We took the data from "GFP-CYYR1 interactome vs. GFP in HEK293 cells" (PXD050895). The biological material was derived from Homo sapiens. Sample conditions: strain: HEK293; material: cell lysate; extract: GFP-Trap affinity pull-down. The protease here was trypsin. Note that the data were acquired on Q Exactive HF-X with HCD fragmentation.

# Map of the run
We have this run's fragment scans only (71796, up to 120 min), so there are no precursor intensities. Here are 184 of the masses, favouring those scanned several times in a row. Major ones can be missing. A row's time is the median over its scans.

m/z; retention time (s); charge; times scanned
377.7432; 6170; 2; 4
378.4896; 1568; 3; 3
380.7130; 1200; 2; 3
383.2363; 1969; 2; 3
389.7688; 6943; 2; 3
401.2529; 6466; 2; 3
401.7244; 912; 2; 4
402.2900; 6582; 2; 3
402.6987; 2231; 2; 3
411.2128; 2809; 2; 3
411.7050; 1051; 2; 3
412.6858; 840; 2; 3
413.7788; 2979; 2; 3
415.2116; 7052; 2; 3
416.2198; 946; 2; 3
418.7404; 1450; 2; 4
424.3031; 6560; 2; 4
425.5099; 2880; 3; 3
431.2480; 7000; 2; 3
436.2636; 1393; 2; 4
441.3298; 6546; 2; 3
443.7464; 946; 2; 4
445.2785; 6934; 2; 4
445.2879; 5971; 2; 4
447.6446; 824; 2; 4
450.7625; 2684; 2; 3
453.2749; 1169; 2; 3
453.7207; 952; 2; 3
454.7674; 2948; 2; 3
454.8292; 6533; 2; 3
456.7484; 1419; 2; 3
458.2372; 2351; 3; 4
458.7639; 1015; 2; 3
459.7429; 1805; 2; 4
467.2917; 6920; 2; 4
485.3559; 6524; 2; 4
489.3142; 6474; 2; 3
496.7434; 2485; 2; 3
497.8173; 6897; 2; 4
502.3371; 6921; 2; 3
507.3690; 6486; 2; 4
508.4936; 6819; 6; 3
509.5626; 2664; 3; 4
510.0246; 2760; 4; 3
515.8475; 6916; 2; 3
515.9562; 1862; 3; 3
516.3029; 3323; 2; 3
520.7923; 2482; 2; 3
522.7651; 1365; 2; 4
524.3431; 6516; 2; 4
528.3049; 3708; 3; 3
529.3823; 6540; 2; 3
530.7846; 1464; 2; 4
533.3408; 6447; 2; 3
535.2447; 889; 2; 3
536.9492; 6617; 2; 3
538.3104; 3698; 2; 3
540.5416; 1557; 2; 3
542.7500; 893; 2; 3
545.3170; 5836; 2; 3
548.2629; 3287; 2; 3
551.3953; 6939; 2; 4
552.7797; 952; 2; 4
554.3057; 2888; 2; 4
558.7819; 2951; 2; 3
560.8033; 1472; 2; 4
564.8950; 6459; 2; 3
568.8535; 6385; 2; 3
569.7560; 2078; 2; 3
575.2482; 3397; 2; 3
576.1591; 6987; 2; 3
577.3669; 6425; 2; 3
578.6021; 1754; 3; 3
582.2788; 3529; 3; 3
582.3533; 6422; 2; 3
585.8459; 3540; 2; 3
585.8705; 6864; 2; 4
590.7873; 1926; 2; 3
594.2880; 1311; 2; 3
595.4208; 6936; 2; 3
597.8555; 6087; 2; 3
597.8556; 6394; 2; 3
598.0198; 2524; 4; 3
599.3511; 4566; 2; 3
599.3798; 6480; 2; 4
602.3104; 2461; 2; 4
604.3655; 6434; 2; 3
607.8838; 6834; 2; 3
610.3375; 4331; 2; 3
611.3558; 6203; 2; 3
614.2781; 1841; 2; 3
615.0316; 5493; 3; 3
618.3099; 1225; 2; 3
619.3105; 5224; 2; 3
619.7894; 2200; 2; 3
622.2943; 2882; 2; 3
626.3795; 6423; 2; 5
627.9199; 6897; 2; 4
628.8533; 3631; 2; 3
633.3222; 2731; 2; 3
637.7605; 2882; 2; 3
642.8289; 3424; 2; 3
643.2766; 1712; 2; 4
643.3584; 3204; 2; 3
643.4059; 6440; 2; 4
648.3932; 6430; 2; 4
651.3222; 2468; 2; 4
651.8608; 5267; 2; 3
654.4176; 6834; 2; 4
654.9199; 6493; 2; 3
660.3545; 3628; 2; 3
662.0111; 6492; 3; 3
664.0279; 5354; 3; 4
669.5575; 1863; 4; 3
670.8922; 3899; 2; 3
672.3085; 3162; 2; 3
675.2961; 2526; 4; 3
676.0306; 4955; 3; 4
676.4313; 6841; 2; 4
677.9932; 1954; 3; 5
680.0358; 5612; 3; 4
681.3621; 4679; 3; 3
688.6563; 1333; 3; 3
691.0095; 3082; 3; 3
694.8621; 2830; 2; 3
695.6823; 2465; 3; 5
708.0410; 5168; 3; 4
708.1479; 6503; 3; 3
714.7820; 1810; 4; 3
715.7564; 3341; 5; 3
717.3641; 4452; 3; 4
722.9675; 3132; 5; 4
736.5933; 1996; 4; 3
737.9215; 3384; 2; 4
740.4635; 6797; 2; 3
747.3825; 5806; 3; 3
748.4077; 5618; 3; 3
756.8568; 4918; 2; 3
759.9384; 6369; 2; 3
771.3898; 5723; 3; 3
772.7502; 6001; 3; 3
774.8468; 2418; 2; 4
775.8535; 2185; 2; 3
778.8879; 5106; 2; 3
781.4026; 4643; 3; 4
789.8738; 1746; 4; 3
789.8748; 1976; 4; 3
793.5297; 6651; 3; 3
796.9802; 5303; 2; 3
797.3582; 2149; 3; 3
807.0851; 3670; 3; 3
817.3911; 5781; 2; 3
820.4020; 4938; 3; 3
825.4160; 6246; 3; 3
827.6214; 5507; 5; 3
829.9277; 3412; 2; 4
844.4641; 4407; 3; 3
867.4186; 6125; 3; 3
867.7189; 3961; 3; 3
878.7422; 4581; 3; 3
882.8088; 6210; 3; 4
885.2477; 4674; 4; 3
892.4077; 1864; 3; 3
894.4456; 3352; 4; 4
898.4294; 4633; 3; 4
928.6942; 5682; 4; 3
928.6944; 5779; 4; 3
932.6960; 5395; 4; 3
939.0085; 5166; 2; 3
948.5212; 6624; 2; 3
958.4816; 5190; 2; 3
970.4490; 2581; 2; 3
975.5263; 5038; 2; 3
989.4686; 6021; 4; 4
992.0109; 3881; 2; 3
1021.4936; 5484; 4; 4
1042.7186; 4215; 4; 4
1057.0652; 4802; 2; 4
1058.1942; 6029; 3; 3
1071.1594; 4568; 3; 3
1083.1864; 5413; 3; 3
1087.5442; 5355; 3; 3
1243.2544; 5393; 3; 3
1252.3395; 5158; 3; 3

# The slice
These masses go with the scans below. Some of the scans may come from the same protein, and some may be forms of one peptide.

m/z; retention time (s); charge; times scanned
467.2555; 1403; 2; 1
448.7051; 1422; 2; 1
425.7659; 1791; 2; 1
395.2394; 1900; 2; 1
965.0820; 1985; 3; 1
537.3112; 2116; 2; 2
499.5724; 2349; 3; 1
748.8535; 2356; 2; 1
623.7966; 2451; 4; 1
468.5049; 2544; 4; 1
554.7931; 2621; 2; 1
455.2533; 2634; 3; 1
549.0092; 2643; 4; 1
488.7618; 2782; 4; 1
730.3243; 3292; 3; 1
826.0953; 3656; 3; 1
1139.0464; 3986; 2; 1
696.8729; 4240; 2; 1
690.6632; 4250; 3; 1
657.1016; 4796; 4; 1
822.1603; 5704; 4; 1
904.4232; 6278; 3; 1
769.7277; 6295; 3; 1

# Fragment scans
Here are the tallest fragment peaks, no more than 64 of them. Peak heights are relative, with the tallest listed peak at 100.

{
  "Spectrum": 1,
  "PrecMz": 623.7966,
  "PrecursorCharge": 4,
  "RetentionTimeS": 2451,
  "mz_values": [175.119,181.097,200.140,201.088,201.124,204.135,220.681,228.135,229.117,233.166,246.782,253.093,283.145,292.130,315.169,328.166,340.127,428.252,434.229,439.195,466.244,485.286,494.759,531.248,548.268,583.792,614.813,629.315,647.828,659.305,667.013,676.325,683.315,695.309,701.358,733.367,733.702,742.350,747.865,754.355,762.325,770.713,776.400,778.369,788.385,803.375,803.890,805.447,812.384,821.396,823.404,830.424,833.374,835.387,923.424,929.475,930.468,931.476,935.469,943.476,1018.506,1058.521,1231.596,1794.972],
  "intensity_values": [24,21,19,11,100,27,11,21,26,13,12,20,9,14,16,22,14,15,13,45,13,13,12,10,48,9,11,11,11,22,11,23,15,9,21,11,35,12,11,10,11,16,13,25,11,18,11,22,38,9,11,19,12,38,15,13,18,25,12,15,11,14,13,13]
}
Fragment matches: y2 = 204.135 | y4 = 434.229 | y5 = 548.268 | y6 = 676.325 | y7 = 823.404 | b4 = 439.195 | b6 = 683.315 | b7 = 754.355 | b10²⁺ = 583.792 | b13²⁺ = 778.369 | b14²⁺ = 835.387 | y3-H2O = 315.169 | y5-NH3 = 531.248 | y6-NH3 = 659.305 | int. SHD = 340.127
Possible sequences: {"VSHDPFAQQRPYENFQNTEGK": "high"}
Source protein: Receptor-interacting serine/threonine-protein kinase 1 (RIPK1, Q13546)

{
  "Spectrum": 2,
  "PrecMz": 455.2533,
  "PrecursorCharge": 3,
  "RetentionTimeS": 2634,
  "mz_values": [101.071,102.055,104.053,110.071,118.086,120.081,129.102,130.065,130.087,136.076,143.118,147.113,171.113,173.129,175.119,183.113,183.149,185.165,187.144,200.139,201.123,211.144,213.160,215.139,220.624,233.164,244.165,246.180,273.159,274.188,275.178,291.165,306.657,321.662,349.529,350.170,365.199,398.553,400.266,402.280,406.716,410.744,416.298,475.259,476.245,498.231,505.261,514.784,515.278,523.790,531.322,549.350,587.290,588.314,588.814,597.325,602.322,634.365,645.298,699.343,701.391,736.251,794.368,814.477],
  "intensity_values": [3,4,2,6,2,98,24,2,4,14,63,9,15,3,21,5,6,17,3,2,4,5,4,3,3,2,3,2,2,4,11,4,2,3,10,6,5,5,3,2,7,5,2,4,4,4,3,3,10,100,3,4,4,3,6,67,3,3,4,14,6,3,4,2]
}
Fragment matches: y1 = 175.119 | y2 = 274.188 | y3 = 402.280 | y4 = 549.350 | y4²⁺ = 275.178 | y6²⁺ = 410.744 | y8²⁺ = 523.790 | y8³⁺ = 349.529 | y9²⁺ = 597.325 | y9³⁺ = 398.553 | b2 = 171.113 | y8-H2O²⁺ = 514.784 | y8-NH3²⁺ = 515.278 | y9-H2O²⁺ = 588.314 | y9-NH3²⁺ = 588.814 | a2 = 143.118 | int. PERD = 498.231 | int. PERDF = 645.298 | immonium E = 102.055 | immonium F = 120.081
Possible sequences: {"GLFPERDFKVR": "high"}
Source protein: Integrator complex assembly factor WDR73 (WDR73, Q6P4I2)

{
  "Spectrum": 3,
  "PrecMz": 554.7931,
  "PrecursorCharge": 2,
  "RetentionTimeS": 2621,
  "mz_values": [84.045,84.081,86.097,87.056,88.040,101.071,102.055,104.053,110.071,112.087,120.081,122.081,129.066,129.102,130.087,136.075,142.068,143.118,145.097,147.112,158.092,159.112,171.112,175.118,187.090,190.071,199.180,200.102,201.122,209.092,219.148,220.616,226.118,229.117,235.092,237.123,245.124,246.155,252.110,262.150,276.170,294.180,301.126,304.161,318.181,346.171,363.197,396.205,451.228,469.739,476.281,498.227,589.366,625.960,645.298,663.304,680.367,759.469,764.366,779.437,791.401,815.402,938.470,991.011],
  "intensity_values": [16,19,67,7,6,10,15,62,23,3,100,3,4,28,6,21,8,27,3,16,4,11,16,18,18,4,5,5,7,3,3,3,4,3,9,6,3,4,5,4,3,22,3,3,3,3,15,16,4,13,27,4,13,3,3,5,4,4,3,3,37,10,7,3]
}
Against scan 2, the neutral mass is about 255.17 Da lighter. The peaks in common include scan 2's b2. Moved by the same mass, divided by the ion's charge: that scan's y3 to 147.112 (y1 here), y4 to 294.180 (y2 here), y8²⁺ to 396.205 (y6²⁺ here), y9²⁺ to 469.739 (y7²⁺ here).
Fragment matches: y1 = 147.112 | y2 = 294.180 | y6 = 791.401 | y6²⁺ = 396.205 | y7 = 938.470 | y7²⁺ = 469.739 | b2 = 171.112 | b3 = 318.181 | b7 = 815.402 | y1-H2O = 129.102 | y1-NH3 = 130.087 | y2-H2O = 276.170 | a2 = 143.118 | int. PERD = 498.227 | int. PERDF = 645.298 | immonium E-H2O = 84.045 | immonium K-NH3 = 84.081 | immonium L/I = 86.097 | immonium D = 88.040 | immonium E = 102.055 | immonium R-NH3 = 112.087 | immonium F = 120.081
Possible sequences: {"GLFPERDFK": "high"}
Source protein: Integrator complex assembly factor WDR73 (WDR73, Q6P4I2)

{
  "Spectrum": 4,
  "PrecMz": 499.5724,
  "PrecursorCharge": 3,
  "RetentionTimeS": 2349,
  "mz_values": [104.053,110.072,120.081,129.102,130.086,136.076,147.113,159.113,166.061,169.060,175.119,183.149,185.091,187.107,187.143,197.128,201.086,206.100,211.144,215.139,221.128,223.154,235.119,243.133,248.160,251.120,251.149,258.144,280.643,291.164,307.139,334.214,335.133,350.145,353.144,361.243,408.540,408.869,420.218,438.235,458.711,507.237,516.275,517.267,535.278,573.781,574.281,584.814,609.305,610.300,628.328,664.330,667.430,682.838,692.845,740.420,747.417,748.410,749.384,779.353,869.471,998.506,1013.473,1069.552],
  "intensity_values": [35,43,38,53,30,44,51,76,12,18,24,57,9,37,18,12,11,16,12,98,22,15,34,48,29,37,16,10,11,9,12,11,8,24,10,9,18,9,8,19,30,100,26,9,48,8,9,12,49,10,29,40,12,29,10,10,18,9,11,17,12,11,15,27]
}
Fragment matches: y1 = 147.113 | y3 = 291.164 | y4 = 438.235 | y6 = 664.330 | y7 = 779.353 | y8²⁺ = 458.711 | y9 = 1013.473 | y9²⁺ = 507.237 | y11³⁺ = 408.540 | y1-H2O = 129.102 | y1-NH3 = 130.086 | y4-H2O = 420.218 | b2-H2O = 169.060 | b4-H2O = 353.144 | int. PHD = 350.145 | immonium H = 110.072 | immonium F = 120.081
Possible sequences: {"EGSPIPHDPEFGSK": "high"}
Source protein: Forkhead box protein K1 (FOXK1, P85037)

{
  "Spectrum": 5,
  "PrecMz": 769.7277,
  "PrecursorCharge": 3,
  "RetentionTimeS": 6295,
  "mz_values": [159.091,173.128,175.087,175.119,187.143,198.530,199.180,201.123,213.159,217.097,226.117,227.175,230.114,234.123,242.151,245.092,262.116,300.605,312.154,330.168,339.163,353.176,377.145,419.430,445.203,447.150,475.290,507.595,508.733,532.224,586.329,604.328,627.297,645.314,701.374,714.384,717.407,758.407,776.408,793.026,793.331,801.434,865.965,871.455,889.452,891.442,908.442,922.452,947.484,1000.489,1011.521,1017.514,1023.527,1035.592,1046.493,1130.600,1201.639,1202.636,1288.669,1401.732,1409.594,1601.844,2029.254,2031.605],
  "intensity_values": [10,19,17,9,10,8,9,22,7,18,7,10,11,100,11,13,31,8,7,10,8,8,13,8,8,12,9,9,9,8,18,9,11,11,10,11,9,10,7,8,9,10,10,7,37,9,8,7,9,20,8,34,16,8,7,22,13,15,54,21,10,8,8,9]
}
Fragment matches: y4 = 475.290 | y5 = 604.328 | y6 = 717.407 | y8 = 889.452 | y9 = 1017.514 | y10 = 1130.600 | y11 = 1201.639 | y12 = 1288.669 | y13 = 1401.732 | y13²⁺ = 701.374 | y15 = 1601.844 | y15²⁺ = 801.434 | y16²⁺ = 865.965 | y19²⁺ = 1023.527 | b2 = 262.116 | b3 = 377.145 | b7 = 793.331 | y5-H2O = 586.329 | y8-H2O = 871.455 | y9-NH3 = 1000.489 | b2-NH3 = 245.092 | b4-NH3 = 447.150 | a2 = 234.123 | int. SL-CO = 173.128 | int. LI-CO = 199.180 | int. SL = 201.123 | int. LI = 227.175 | y11 13C = 1202.636
Possible sequences: {"NFDSLESLISAIQGDIEEAKK": "high"}
Source protein: Riboflavin kinase (RFK, Q969G6)

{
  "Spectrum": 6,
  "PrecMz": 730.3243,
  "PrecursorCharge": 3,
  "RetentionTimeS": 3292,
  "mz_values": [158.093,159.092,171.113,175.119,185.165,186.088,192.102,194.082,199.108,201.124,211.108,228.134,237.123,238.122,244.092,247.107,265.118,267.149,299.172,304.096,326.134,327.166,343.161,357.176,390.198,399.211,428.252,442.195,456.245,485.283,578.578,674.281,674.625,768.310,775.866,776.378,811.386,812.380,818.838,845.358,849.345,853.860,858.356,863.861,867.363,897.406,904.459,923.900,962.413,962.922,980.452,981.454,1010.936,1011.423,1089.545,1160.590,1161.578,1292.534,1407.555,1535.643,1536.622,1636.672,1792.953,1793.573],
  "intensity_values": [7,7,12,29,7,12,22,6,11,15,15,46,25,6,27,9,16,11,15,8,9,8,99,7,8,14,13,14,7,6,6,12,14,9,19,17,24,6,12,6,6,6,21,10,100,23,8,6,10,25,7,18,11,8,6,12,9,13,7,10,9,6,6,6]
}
Fragment matches: y3 = 390.198 | y7 = 904.459 | y12²⁺ = 775.866 | y13²⁺ = 811.386 | y15²⁺ = 897.406 | y16²⁺ = 962.922 | b2 = 265.118 | b2-H2O = 247.107 | a2 = 237.123 | immonium W = 159.092
Possible sequences: {"YTMGDAPDYDRSQWLNEK": "fairly high"}
Source protein: Glutathione S-transferase Mu 2 (GSTM2, P28161) (or a close relative)

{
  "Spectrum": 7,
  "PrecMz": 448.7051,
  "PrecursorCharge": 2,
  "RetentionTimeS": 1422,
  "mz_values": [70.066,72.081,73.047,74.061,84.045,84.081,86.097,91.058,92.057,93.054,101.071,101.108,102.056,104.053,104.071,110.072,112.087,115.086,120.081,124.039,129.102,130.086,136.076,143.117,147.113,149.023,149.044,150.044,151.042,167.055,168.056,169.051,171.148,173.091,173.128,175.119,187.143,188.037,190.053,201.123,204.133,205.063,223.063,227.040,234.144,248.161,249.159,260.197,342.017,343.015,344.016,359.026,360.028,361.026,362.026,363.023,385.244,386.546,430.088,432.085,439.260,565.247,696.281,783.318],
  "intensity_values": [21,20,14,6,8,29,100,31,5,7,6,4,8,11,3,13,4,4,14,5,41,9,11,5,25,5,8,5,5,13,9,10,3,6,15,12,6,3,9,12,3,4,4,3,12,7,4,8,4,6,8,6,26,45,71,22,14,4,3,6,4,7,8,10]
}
Fragment matches: y1 = 147.113 | y2 = 234.144 | y5 = 565.247 | y6 = 696.281 | y7 = 783.318 | b2 = 201.123 | y1-H2O = 129.102 | y1-NH3 = 130.086 | a2 = 173.128 | immonium T = 74.061 | immonium K-NH3 = 84.081 | immonium L/I = 86.097 | immonium K = 101.108 | immonium M = 104.053
Possible sequences: {"LSMTDDSK": "high"}
Source protein: Dual E2 ubiquitin-conjugating enzyme/E3 ubiquitin-protein ligase BIRC6 (BIRC6, Q9NR09)

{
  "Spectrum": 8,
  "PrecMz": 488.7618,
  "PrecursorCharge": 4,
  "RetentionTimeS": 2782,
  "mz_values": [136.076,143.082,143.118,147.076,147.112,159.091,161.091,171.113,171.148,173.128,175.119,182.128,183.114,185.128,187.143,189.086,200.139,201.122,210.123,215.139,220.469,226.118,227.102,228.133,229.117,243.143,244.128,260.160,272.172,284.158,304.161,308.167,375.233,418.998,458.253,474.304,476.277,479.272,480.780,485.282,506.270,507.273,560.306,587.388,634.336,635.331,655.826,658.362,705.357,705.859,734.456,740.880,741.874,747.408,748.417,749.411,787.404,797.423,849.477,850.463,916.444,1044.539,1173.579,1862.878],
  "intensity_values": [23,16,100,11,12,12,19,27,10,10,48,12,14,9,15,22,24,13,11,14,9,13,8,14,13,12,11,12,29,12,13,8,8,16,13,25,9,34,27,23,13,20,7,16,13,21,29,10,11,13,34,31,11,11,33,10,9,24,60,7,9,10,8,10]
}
Fragment matches: y1 = 175.119 | y2 = 272.172 | y3 = 458.253 | y5 = 658.362 | y6 = 787.404 | y7 = 916.444 | y8 = 1044.539 | y9 = 1173.579 | y10²⁺ = 655.826 | y11²⁺ = 705.357 | y12²⁺ = 740.880 | y13²⁺ = 797.423 | b2 = 171.113 | a2 = 143.118 | immonium W = 159.091 | y11²⁺ 13C = 705.859
Possible sequences: {"AVSTIAVHEKEESLWPR": "high"}
Source protein: Integrator complex assembly factor WDR73 (WDR73, Q6P4I2)
Likely also present: KDFISVLR/2 at m/z 489.29, with b2 = 244.128 | y4 = 474.304 | y5 = 587.388 | y6 = 734.456 | y7 = 849.477

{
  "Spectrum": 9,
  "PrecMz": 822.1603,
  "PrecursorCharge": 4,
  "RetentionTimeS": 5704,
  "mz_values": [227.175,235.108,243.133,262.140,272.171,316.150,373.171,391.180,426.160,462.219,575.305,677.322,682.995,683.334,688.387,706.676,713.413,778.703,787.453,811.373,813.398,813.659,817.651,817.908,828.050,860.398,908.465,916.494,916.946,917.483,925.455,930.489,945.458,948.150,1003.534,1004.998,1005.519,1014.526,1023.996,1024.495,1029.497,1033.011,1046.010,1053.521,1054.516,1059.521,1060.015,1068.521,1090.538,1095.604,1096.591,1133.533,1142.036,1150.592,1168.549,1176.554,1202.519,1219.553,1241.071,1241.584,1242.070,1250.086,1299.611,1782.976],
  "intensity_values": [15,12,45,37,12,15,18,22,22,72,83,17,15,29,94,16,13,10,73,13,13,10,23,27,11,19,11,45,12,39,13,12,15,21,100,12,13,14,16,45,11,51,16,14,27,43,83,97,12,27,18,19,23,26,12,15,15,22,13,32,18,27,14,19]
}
Fragment matches: y2 = 262.140 | y3 = 391.180 | y4 = 462.219 | y5 = 575.305 | y6 = 688.387 | y7 = 787.453 | y8 = 916.494 | y9 = 1003.534 | y10 = 1150.592 | y25³⁺ = 948.150 | y27³⁺ = 1029.497 | b10 = 1219.553 | b15²⁺ = 925.455 | b18²⁺ = 1033.011 | b19²⁺ = 1068.521 | b20²⁺ = 1142.036 | b22²⁺ = 1250.086 | b23²⁺ = 1299.611 | y3-H2O = 373.171 | b4-H2O = 426.160 | b7-NH3 = 811.373 | b10-NH3 = 1202.519 | b14-NH3²⁺ = 860.398 | b15-NH3²⁺ = 916.946 | b16-NH3²⁺ = 945.458 | b18-H2O²⁺ = 1023.996 | b18-NH3²⁺ = 1024.495 | b19-H2O²⁺ = 1059.521 | b19-NH3²⁺ = 1060.015 | b20-NH3²⁺ = 1133.533 | b21-H2O²⁺ = 1176.554 | b22-H2O²⁺ = 1241.071 | b22-NH3²⁺ = 1241.584 | precursor-H2O⁴⁺ = 817.651 | precursor-NH3⁴⁺ = 817.908 | int. IL = 227.175 | int. FS = 235.108 | int. SEV = 316.150
Possible sequences: {"QAEDIRDIYDFRDVLGTGAFSEVILAEDK": "high"}
Source protein: Calcium/calmodulin-dependent protein kinase type 1 (CAMK1, Q14012)

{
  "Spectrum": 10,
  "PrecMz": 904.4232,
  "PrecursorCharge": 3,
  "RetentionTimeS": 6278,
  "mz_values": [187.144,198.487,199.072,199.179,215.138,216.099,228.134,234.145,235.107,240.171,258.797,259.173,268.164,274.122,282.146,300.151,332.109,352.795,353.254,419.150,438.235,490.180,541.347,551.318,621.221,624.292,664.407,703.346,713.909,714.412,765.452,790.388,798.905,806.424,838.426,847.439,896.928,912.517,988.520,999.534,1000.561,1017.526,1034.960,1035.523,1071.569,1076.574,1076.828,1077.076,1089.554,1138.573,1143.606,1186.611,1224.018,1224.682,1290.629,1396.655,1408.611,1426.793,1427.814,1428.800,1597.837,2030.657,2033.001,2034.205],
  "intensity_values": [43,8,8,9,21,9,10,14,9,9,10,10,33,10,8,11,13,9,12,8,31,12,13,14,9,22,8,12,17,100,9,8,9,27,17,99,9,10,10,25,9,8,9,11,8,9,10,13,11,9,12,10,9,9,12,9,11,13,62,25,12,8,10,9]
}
Fragment matches: y2 = 234.145 | y4 = 438.235 | y5 = 551.318 | y6 = 664.407 | y7 = 765.452 | y8 = 912.517 | y9 = 999.534 | y15²⁺ = 798.905 | y16²⁺ = 847.439 | b3 = 332.109 | b5 = 490.180 | b6 = 621.221 | y15-NH3²⁺ = 790.388 | y16-H2O²⁺ = 838.426 | int. PPS = 282.146
Possible sequences: {"SDESAMSFYPPSLNDASFTLIGFSK": "high"}
Source protein: Mitochondrial protein C2orf69 (C2orf69, Q8N8R5)

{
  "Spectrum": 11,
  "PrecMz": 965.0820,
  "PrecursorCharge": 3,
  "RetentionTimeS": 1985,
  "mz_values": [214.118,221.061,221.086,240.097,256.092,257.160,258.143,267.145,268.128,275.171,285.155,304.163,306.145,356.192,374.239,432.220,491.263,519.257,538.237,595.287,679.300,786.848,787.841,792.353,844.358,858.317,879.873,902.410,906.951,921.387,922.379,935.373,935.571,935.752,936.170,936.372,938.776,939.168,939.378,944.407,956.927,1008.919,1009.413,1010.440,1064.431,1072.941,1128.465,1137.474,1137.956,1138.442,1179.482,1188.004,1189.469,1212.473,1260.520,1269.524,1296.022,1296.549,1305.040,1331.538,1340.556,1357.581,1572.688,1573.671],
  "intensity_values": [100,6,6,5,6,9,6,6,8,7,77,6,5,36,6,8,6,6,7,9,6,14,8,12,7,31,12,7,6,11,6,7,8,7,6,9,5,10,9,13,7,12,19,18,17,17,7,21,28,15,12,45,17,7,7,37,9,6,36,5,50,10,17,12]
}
Fragment matches: y15 = 1572.688 | y15²⁺ = 786.848 | y16²⁺ = 844.358 | b22²⁺ = 1188.004 | b22-NH3²⁺ = 1179.482
Possible sequences: {"GNEPVYTSTQEDCINSCCSTKNISGDK": "low"}
Source protein: MANSC domain-containing protein 1 (MANSC1, Q9H8J5), if the peptide is right

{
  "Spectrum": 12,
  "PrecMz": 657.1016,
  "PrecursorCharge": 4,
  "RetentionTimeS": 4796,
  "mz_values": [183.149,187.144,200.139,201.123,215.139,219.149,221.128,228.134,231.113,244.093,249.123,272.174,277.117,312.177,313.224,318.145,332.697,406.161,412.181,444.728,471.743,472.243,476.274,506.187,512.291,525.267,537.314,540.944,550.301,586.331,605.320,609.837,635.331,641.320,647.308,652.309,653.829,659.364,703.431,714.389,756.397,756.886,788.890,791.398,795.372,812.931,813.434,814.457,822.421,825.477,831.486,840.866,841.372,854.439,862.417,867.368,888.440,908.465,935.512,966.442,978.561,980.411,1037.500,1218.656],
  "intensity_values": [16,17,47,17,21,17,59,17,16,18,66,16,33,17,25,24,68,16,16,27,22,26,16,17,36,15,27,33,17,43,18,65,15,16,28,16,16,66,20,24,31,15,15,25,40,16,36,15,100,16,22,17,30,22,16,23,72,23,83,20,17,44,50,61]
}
Fragment matches: y4 = 476.274 | y5 = 605.320 | y6 = 791.398 | y7 = 888.440 | y7²⁺ = 444.728 | b2 = 200.139 | b3 = 313.224 | b13²⁺ = 756.397 | b14²⁺ = 812.931
Possible sequences: {"AKIPLGFYYGHTYILPWESELK": "fairly high"}
Source protein: Dual E2 ubiquitin-conjugating enzyme/E3 ubiquitin-protein ligase BIRC6 (BIRC6, Q9NR09)

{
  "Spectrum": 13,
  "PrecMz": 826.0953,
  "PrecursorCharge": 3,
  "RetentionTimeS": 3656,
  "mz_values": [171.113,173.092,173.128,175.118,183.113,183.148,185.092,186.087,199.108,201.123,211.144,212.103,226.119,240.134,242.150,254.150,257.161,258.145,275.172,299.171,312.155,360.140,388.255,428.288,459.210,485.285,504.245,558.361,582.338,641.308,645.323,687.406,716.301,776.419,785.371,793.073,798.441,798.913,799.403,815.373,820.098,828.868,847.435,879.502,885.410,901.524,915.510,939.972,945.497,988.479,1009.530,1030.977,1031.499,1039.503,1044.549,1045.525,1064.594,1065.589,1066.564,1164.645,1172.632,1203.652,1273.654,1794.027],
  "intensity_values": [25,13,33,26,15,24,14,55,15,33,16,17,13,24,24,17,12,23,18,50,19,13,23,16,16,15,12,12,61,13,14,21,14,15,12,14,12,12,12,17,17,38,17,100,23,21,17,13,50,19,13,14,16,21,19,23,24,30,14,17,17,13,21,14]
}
Fragment matches: y2 = 275.172 | y3 = 388.255 | y5 = 558.361 | y6 = 687.406 | y8 = 915.510 | y9 = 1044.549 | y10 = 1172.632 | y11 = 1273.654 | y16²⁺ = 945.497 | y17²⁺ = 1009.530 | y20³⁺ = 793.073 | b2 = 201.123 | b4 = 459.210 | b7 = 847.435 | b17²⁺ = 988.479 | y2-H2O = 257.161 | y2-NH3 = 258.145 | b2-H2O = 183.113 | b3-H2O = 312.155 | a2 = 173.128 | precursor-H2O³⁺ = 820.098 | int. TEE = 360.140 | int. KPYD = 504.245
Possible sequences: {"VTEEKPYDKITQEDIEGILQK": "high"}
Source protein: Pseudouridylate synthase TRUB1 (TRUB1, Q8WWH5)

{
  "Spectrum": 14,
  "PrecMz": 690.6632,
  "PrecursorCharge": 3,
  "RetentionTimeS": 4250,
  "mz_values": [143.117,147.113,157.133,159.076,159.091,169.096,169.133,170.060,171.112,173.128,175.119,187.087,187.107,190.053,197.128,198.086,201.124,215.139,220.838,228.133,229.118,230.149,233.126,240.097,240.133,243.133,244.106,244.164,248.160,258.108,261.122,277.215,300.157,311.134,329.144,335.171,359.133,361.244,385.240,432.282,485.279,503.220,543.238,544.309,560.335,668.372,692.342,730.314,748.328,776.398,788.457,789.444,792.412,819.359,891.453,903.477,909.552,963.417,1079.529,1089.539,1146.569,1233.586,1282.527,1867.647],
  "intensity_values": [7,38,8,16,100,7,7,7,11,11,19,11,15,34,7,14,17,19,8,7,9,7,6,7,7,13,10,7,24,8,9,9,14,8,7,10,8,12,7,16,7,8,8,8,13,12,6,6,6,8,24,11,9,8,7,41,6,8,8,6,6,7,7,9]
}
Fragment matches: y1 = 147.113 | y2 = 248.160 | y3 = 361.244 | y4 = 432.282 | y5 = 560.335 | y7 = 788.457 | y8 = 903.477 | y10 = 1146.569 | b2 = 159.076 | b14 = 1282.527 | y2-H2O = 230.149 | b3-H2O = 198.086 | b6-H2O = 503.220 | b9-H2O = 748.328 | b10-H2O = 819.359 | b12-H2O = 963.417 | int. LT-H2O = 197.128 | int. VE-CO = 201.124 | int. LT = 215.139 | int. VE = 229.118 | int. EQ-H2O = 240.097 | int. GW = 244.106 | int. EQ = 258.108 | int. EQA-H2O = 311.134 | int. EQA = 329.144 | int. GWD = 359.133 | immonium W = 159.091
Possible sequences: {"GTGFGTGSTASGWDVEQALTK": "high"}
Source protein: Dual E2 ubiquitin-conjugating enzyme/E3 ubiquitin-protein ligase BIRC6 (BIRC6, Q9NR09)

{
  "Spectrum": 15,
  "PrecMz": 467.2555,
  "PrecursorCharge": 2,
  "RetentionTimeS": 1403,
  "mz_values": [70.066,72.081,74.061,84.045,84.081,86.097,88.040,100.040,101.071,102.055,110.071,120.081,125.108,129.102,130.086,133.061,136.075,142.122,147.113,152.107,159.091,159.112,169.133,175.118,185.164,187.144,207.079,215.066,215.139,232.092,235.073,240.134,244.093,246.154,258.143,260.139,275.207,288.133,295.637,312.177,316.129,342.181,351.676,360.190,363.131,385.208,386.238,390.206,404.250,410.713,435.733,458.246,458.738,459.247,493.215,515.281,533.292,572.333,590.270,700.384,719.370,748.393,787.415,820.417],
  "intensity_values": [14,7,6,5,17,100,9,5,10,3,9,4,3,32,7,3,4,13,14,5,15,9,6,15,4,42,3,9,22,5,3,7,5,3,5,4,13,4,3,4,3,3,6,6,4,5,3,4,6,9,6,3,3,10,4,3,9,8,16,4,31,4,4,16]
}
Fragment matches: y1 = 147.113 | y2 = 275.207 | y3 = 404.250 | y4 = 533.292 | y5 = 719.370 | y5²⁺ = 360.190 | y6 = 820.417 | y6²⁺ = 410.713 | b2 = 215.139 | y1-H2O = 129.102 | y1-NH3 = 130.086 | y3-H2O = 386.238 | y4-H2O = 515.281 | y4-H2O²⁺ = 258.143 | y5-NH3²⁺ = 351.676 | a2 = 187.144 | precursor-H2O²⁺ = 458.246 | precursor-NH3²⁺ = 458.738 | int. TW-CO = 260.139 | int. TW = 288.133 | int. WE = 316.129 | immonium T = 74.061 | immonium E-H2O = 84.045 | immonium K-NH3 = 84.081 | immonium L/I = 86.097 | immonium E = 102.055 | immonium W = 159.091
Possible sequences: {"LTWEEKK": "high"}
Source protein: Protein HEXIM1 (HEXIM1, O94992)
Likely also present: M[+15.9949]SQLFHR/2 at m/z 467.73, with y1 = 175.118 | b2 = 235.073 | y2 = 312.177 | b3 = 363.131 | y3 = 459.247 | y4 = 572.333 | y5 = 700.384 | y6 = 787.415

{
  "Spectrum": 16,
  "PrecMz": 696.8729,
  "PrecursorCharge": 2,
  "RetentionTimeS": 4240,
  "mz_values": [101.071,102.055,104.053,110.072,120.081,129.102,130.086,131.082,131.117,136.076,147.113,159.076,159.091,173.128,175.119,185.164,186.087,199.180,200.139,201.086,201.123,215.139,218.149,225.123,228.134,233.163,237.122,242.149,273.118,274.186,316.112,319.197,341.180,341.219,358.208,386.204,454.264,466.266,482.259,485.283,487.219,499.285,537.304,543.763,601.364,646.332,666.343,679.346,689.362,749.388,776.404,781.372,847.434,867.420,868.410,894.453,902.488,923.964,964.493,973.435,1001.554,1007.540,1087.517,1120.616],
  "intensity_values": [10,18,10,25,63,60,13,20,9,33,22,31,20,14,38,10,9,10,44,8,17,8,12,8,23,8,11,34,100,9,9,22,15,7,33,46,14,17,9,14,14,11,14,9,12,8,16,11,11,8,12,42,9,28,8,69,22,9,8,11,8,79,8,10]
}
Fragment matches: y1 = 147.113 | y2 = 218.149 | y3 = 319.197 | y4 = 466.266 | y5 = 537.304 | y6 = 666.343 | y7 = 781.372 | y8 = 894.453 | y9 = 1007.540 | y10 = 1120.616 | b2 = 159.076 | b3 = 273.118 | b4 = 386.204 | b5 = 499.285 | y1-H2O = 129.102 | y1-NH3 = 130.086 | y2-H2O = 200.139 | y2-NH3 = 201.123 | b5-NH3 = 482.259 | a2 = 131.082 | a4 = 358.208 | int. AN = 186.087 | int. EA = 201.086 | int. NI = 228.134 | int. DEA = 316.112 | int. NIL = 341.219 | immonium E = 102.055 | immonium F = 120.081
Possible sequences: {"SANILLDEAFTAK": "high"}
Source protein: Interleukin-1 receptor-associated kinase 4 (IRAK4, Q9NWZ3)

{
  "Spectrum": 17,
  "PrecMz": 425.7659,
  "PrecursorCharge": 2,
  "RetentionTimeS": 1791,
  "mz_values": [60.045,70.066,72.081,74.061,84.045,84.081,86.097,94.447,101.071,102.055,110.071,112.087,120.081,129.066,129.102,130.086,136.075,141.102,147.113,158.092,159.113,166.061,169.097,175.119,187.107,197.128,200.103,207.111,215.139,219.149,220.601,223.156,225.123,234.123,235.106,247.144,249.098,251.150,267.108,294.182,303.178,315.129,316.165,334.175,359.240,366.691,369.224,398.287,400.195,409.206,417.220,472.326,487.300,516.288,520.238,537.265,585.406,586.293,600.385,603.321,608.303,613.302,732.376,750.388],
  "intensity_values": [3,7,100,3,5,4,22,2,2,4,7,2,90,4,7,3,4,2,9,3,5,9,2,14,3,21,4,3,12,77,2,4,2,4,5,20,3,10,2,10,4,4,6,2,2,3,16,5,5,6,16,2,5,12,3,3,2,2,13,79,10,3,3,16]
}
Fragment matches: y1 = 175.119 | y3 = 359.240 | y4 = 487.300 | y5 = 600.385 | y6²⁺ = 369.224 | b2 = 251.150 | y1-NH3 = 158.092 | a2 = 223.156 | immonium Q-NH3 = 84.045 | immonium L/I = 86.097 | immonium Q = 101.071 | immonium H = 110.071 | immonium R-NH3 = 112.087
Possible sequences: {"IHLQIAR": "medium"}
Source protein: DNA-directed RNA polymerase II subunit GRINL1A, isoforms 4/5 (POLR2M, Q6EEV4), if the peptide is right
Likely also present: VFSVNGAR/2 at m/z 425.23, with b2 = 247.144 | y3 = 303.178 | b3 = 334.175 | y4 = 417.220 | y5 = 516.288 | y6 = 603.321 | y7 = 750.388

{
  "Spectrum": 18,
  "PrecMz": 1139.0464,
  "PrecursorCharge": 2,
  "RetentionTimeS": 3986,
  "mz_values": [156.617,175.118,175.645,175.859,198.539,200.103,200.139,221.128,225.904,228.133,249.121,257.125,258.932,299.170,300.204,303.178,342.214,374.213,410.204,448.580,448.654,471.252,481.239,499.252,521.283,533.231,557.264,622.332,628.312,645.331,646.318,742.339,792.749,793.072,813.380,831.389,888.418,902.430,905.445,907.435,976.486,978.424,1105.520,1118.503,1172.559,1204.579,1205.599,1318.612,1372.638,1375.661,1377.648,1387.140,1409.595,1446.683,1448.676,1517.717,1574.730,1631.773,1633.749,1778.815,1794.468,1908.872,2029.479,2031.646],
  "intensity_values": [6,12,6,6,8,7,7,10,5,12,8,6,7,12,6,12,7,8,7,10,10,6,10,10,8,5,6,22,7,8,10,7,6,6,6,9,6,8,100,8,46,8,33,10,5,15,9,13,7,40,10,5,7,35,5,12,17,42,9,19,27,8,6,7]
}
Fragment matches: y1 = 175.118 | y2 = 303.178 | y3 = 374.213 | y4 = 521.283 | y5 = 622.332 | y8 = 905.445 | y9 = 976.486 | y10 = 1105.520 | y11 = 1204.579 | y12 = 1318.612 | y13 = 1375.661 | y14 = 1446.683 | y15 = 1517.717 | y16 = 1574.730 | y17 = 1631.773 | y18 = 1778.815 | b3 = 228.133 | b4 = 299.170 | b6 = 499.252 | b7 = 646.318 | b10 = 831.389 | b11 = 902.430 | b14 = 1172.559 | b16 = 1372.638 | y8-NH3 = 888.418 | b6-H2O = 481.239 | b7-H2O = 628.312 | b9-H2O = 742.339 | b10-H2O = 813.380 | a3 = 200.139 | a6 = 471.252 | int. AQ = 200.103 | int. TF-CO = 221.128 | int. TF = 249.121 | int. GGAA = 257.125
Possible sequences: {"GLGAAEFGGAAGNVEAPGETFAQR": "high"}
Source protein: DNA-directed RNA polymerase II subunit GRINL1A, isoforms 4/5 (POLR2M, Q6EEV4)

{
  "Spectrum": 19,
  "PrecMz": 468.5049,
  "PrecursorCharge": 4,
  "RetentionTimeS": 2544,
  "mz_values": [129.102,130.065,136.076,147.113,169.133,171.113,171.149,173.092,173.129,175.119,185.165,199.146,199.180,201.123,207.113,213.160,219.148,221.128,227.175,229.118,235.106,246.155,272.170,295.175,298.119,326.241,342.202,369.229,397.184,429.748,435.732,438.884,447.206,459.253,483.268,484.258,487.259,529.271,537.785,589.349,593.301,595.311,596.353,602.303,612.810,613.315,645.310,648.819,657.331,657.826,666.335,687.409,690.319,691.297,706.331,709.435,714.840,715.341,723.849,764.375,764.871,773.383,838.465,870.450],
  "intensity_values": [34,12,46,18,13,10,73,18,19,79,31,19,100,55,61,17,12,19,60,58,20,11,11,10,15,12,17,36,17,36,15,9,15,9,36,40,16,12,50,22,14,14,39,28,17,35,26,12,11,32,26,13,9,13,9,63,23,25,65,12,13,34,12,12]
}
Fragment matches: y1 = 175.119 | y6²⁺ = 429.748 | y7²⁺ = 487.259 | y8²⁺ = 537.785 | y9²⁺ = 602.303 | y10²⁺ = 666.335 | y11²⁺ = 723.849 | y12²⁺ = 773.383 | b2 = 227.175 | b3 = 326.241 | y8-NH3²⁺ = 529.271 | y9-H2O²⁺ = 593.301 | y10-H2O²⁺ = 657.331 | y10-NH3²⁺ = 657.826 | y11-H2O²⁺ = 714.840 | y11-NH3²⁺ = 715.341 | y12-H2O²⁺ = 764.375 | y12-NH3²⁺ = 764.871 | y14-H2O²⁺ = 870.450 | a2 = 199.180
Possible sequences: {"LLVVDQETDEELRRR": "high"}
Source protein: Na(+)/H(+) exchange regulatory cofactor NHE-RF2 (NHERF2, Q15599)
Likely also present: VEILNPPR/2 at m/z 469.28, with b2 = 229.118 | y2 = 272.170 | b3 = 342.202 | y4 = 483.268 | y5 = 596.353 | y6 = 709.435

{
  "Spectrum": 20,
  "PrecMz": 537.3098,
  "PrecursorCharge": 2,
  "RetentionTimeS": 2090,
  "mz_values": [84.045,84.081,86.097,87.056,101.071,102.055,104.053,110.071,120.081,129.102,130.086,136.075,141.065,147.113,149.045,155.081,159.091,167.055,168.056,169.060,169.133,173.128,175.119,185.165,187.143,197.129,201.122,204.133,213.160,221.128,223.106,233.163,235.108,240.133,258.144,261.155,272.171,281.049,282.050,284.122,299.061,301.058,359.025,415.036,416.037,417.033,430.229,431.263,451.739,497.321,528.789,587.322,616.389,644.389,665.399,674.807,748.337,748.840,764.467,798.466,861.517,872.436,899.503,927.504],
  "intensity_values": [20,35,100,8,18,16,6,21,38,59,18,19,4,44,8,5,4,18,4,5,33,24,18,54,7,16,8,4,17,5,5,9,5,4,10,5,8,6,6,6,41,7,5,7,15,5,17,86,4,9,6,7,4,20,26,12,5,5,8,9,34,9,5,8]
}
Fragment matches: y1 = 147.113 | y4 = 430.229 | b4 = 497.321 | b5 = 644.389 | b7 = 798.466 | b8 = 927.504 | y1-H2O = 129.102 | y1-NH3 = 130.086 | y2-H2O = 258.144 | a1 = 87.056 | precursor-NH3²⁺ = 528.789 | int. PGE = 284.122 | immonium E-H2O = 84.045 | immonium K-NH3 = 84.081 | immonium L/I = 86.097 | immonium E = 102.055 | immonium F = 120.081
Possible sequences: {"NRLIFPGEK": "fairly high"}
Source protein: Cytoplasmic tRNA 2-thiolation protein 2 (CTU2, Q2VPK5)

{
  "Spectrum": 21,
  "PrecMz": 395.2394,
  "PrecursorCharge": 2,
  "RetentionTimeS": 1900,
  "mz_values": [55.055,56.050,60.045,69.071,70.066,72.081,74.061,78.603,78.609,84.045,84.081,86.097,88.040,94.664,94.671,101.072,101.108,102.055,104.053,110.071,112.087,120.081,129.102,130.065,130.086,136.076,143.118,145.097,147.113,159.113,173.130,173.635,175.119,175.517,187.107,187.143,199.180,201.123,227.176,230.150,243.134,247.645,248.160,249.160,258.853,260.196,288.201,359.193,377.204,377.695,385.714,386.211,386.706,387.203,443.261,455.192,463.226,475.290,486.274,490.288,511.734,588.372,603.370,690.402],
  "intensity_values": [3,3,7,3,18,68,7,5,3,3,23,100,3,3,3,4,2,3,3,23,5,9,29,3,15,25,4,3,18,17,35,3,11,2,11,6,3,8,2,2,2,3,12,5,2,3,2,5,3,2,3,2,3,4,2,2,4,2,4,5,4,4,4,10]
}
Fragment matches: y1 = 147.113 | y2 = 248.160 | y3 = 377.204 | y4 = 490.288 | y5 = 603.370 | y6 = 690.402 | b2 = 187.107 | y1-H2O = 129.102 | y1-NH3 = 130.086 | y2-H2O = 230.150 | y3-H2O = 359.193 | a2 = 159.113 | int. SI-CO = 173.130 | int. II-CO = 199.180 | int. SI = 201.123 | int. II = 227.176 | int. IE = 243.134 | immonium S = 60.045 | immonium V = 72.081 | immonium T = 74.061 | immonium E-H2O = 84.045 | immonium K-NH3 = 84.081 | immonium L/I = 86.097 | immonium K = 101.108 | immonium E = 102.055
Possible sequences: {"VSIIETK": "high"}
Source protein: Sentrin-specific protease 2 (SENP2, Q9HC62)

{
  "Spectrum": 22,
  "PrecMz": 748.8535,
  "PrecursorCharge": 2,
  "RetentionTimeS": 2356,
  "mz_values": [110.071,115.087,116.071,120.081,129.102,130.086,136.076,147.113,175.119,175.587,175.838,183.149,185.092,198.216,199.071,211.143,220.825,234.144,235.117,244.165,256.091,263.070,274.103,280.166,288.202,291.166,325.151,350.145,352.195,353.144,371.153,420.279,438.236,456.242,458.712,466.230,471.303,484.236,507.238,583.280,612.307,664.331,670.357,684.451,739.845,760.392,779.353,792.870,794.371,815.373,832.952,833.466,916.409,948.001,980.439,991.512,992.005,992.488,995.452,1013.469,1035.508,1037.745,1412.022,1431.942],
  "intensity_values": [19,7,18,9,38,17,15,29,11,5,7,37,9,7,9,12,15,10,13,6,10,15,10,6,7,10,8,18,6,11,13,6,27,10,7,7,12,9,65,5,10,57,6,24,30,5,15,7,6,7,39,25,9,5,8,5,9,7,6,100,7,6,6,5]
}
Same neutral mass as scan 4, at another charge and at about the same time. The peaks in common include that scan's y1, y3, y4, y6, y7, y8²⁺, y9 and y9²⁺.
Fragment matches: y1 = 147.113 | y2 = 234.144 | y3 = 291.166 | y4 = 438.236 | y6 = 664.331 | y7 = 779.353 | y8 = 916.409 | y8²⁺ = 458.712 | y9 = 1013.469 | y9²⁺ = 507.238 | y11²⁺ = 612.307 | b3 = 274.103 | b4 = 371.153 | b5 = 484.236 | y1-H2O = 129.102 | y1-NH3 = 130.086 | y9-H2O = 995.452 | b3-H2O = 256.091 | b4-H2O = 353.144 | b5-H2O = 466.230 | b8-H2O = 815.373 | a5 = 456.242 | precursor-H2O²⁺ = 739.845 | int. PI-CO = 183.149 | int. SP = 185.092 | int. PI = 211.143 | int. PH = 235.117 | int. PHD = 350.145 | immonium H = 110.071 | immonium F = 120.081
Possible sequences: {"EGSPIPHDPEFGSK": "high"}
Source protein: Forkhead box protein K1 (FOXK1, P85037)

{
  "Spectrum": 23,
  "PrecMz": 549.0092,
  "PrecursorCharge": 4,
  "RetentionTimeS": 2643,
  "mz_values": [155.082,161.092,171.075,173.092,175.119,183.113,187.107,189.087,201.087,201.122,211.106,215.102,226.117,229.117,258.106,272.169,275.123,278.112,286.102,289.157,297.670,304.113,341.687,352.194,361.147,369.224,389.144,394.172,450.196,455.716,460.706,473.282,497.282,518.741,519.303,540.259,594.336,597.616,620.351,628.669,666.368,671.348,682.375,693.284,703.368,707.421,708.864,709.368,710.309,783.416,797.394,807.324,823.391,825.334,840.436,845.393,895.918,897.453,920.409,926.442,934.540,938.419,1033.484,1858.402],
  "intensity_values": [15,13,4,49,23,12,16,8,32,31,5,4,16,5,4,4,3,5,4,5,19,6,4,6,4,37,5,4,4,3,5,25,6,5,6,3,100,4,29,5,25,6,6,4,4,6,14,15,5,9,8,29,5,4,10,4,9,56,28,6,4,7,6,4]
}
Fragment matches: y1 = 175.119 | y4 = 519.303 | y5 = 682.375 | y5²⁺ = 341.687 | y6 = 797.394 | y7 = 926.442 | y14²⁺ = 845.393 | y15²⁺ = 895.918 | y15³⁺ = 597.616 | b2 = 189.087 | b3 = 304.113 | b2-H2O = 171.075 | b3-H2O = 286.102 | a2 = 161.092
Possible sequences: {"TSDVTSTKGNEFEDYCLKR": "fairly high"}
Source protein: Probable ATP-dependent RNA helicase DDX6 (DDX6, P26196)
Likely also present: EVSEEHNLLPQPPR/3 at m/z 548.95, with b2 = 229.117 | y2 = 272.169 | y3 = 369.224 | y4 = 497.282 | y5 = 594.336 | y6 = 707.421 | b7 = 825.334 | y8 = 934.540 | b8 = 938.419

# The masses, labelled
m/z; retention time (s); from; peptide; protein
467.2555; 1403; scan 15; LTWEEKK; HEXIM1
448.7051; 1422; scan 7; LSMTDDSK; BIRC6
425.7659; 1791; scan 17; IHLQIAR (uncertain); POLR2M, if the peptide is right
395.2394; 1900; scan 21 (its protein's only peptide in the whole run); VSIIETK; SENP2 (rests on one peptide)
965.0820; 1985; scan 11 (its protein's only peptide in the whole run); GNEPVYTSTQEDCINSCCSTKNISGDK (uncertain); MANSC1, if the peptide is right (rests on one peptide)
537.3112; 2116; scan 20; NRLIFPGEK; CTU2
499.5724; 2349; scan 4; EGSPIPHDPEFGSK; FOXK1
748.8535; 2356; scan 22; EGSPIPHDPEFGSK; FOXK1
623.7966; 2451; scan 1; VSHDPFAQQRPYENFQNTEGK; RIPK1
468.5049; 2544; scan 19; LLVVDQETDEELRRR; NHERF2
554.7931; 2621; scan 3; GLFPERDFK; WDR73
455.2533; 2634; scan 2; GLFPERDFKVR; WDR73
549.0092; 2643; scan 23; TSDVTSTKGNEFEDYCLKR; DDX6
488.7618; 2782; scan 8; AVSTIAVHEKEESLWPR; WDR73
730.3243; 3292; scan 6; YTMGDAPDYDRSQWLNEK; GSTM2 (or a close relative)
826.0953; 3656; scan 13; VTEEKPYDKITQEDIEGILQK; TRUB1
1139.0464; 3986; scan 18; GLGAAEFGGAAGNVEAPGETFAQR; POLR2M
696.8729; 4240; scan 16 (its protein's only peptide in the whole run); SANILLDEAFTAK; IRAK4 (rests on one peptide)
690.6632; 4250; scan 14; GTGFGTGSTASGWDVEQALTK; BIRC6
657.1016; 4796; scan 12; AKIPLGFYYGHTYILPWESELK; BIRC6
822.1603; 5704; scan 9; QAEDIRDIYDFRDVLGTGAFSEVILAEDK; CAMK1
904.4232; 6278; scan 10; SDESAMSFYPPSLNDASFTLIGFSK; C2orf69
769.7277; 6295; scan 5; NFDSLESLISAIQGDIEEAKK; RFK

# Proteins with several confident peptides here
- Scans 2, 3 and 8: 3 peptides of Integrator complex assembly factor WDR73 (WDR73, Q6P4I2). These scans cover residues 67-77 and 122-138 of its 378 residues.
- Scans 7, 12 and 14: 3 peptides of Dual E2 ubiquitin-conjugating enzyme/E3 ubiquitin-protein ligase BIRC6 (BIRC6, Q9NR09). These scans cover residues 1871-1892, 3577-3584 and 4292-4312 of its 4857 residues.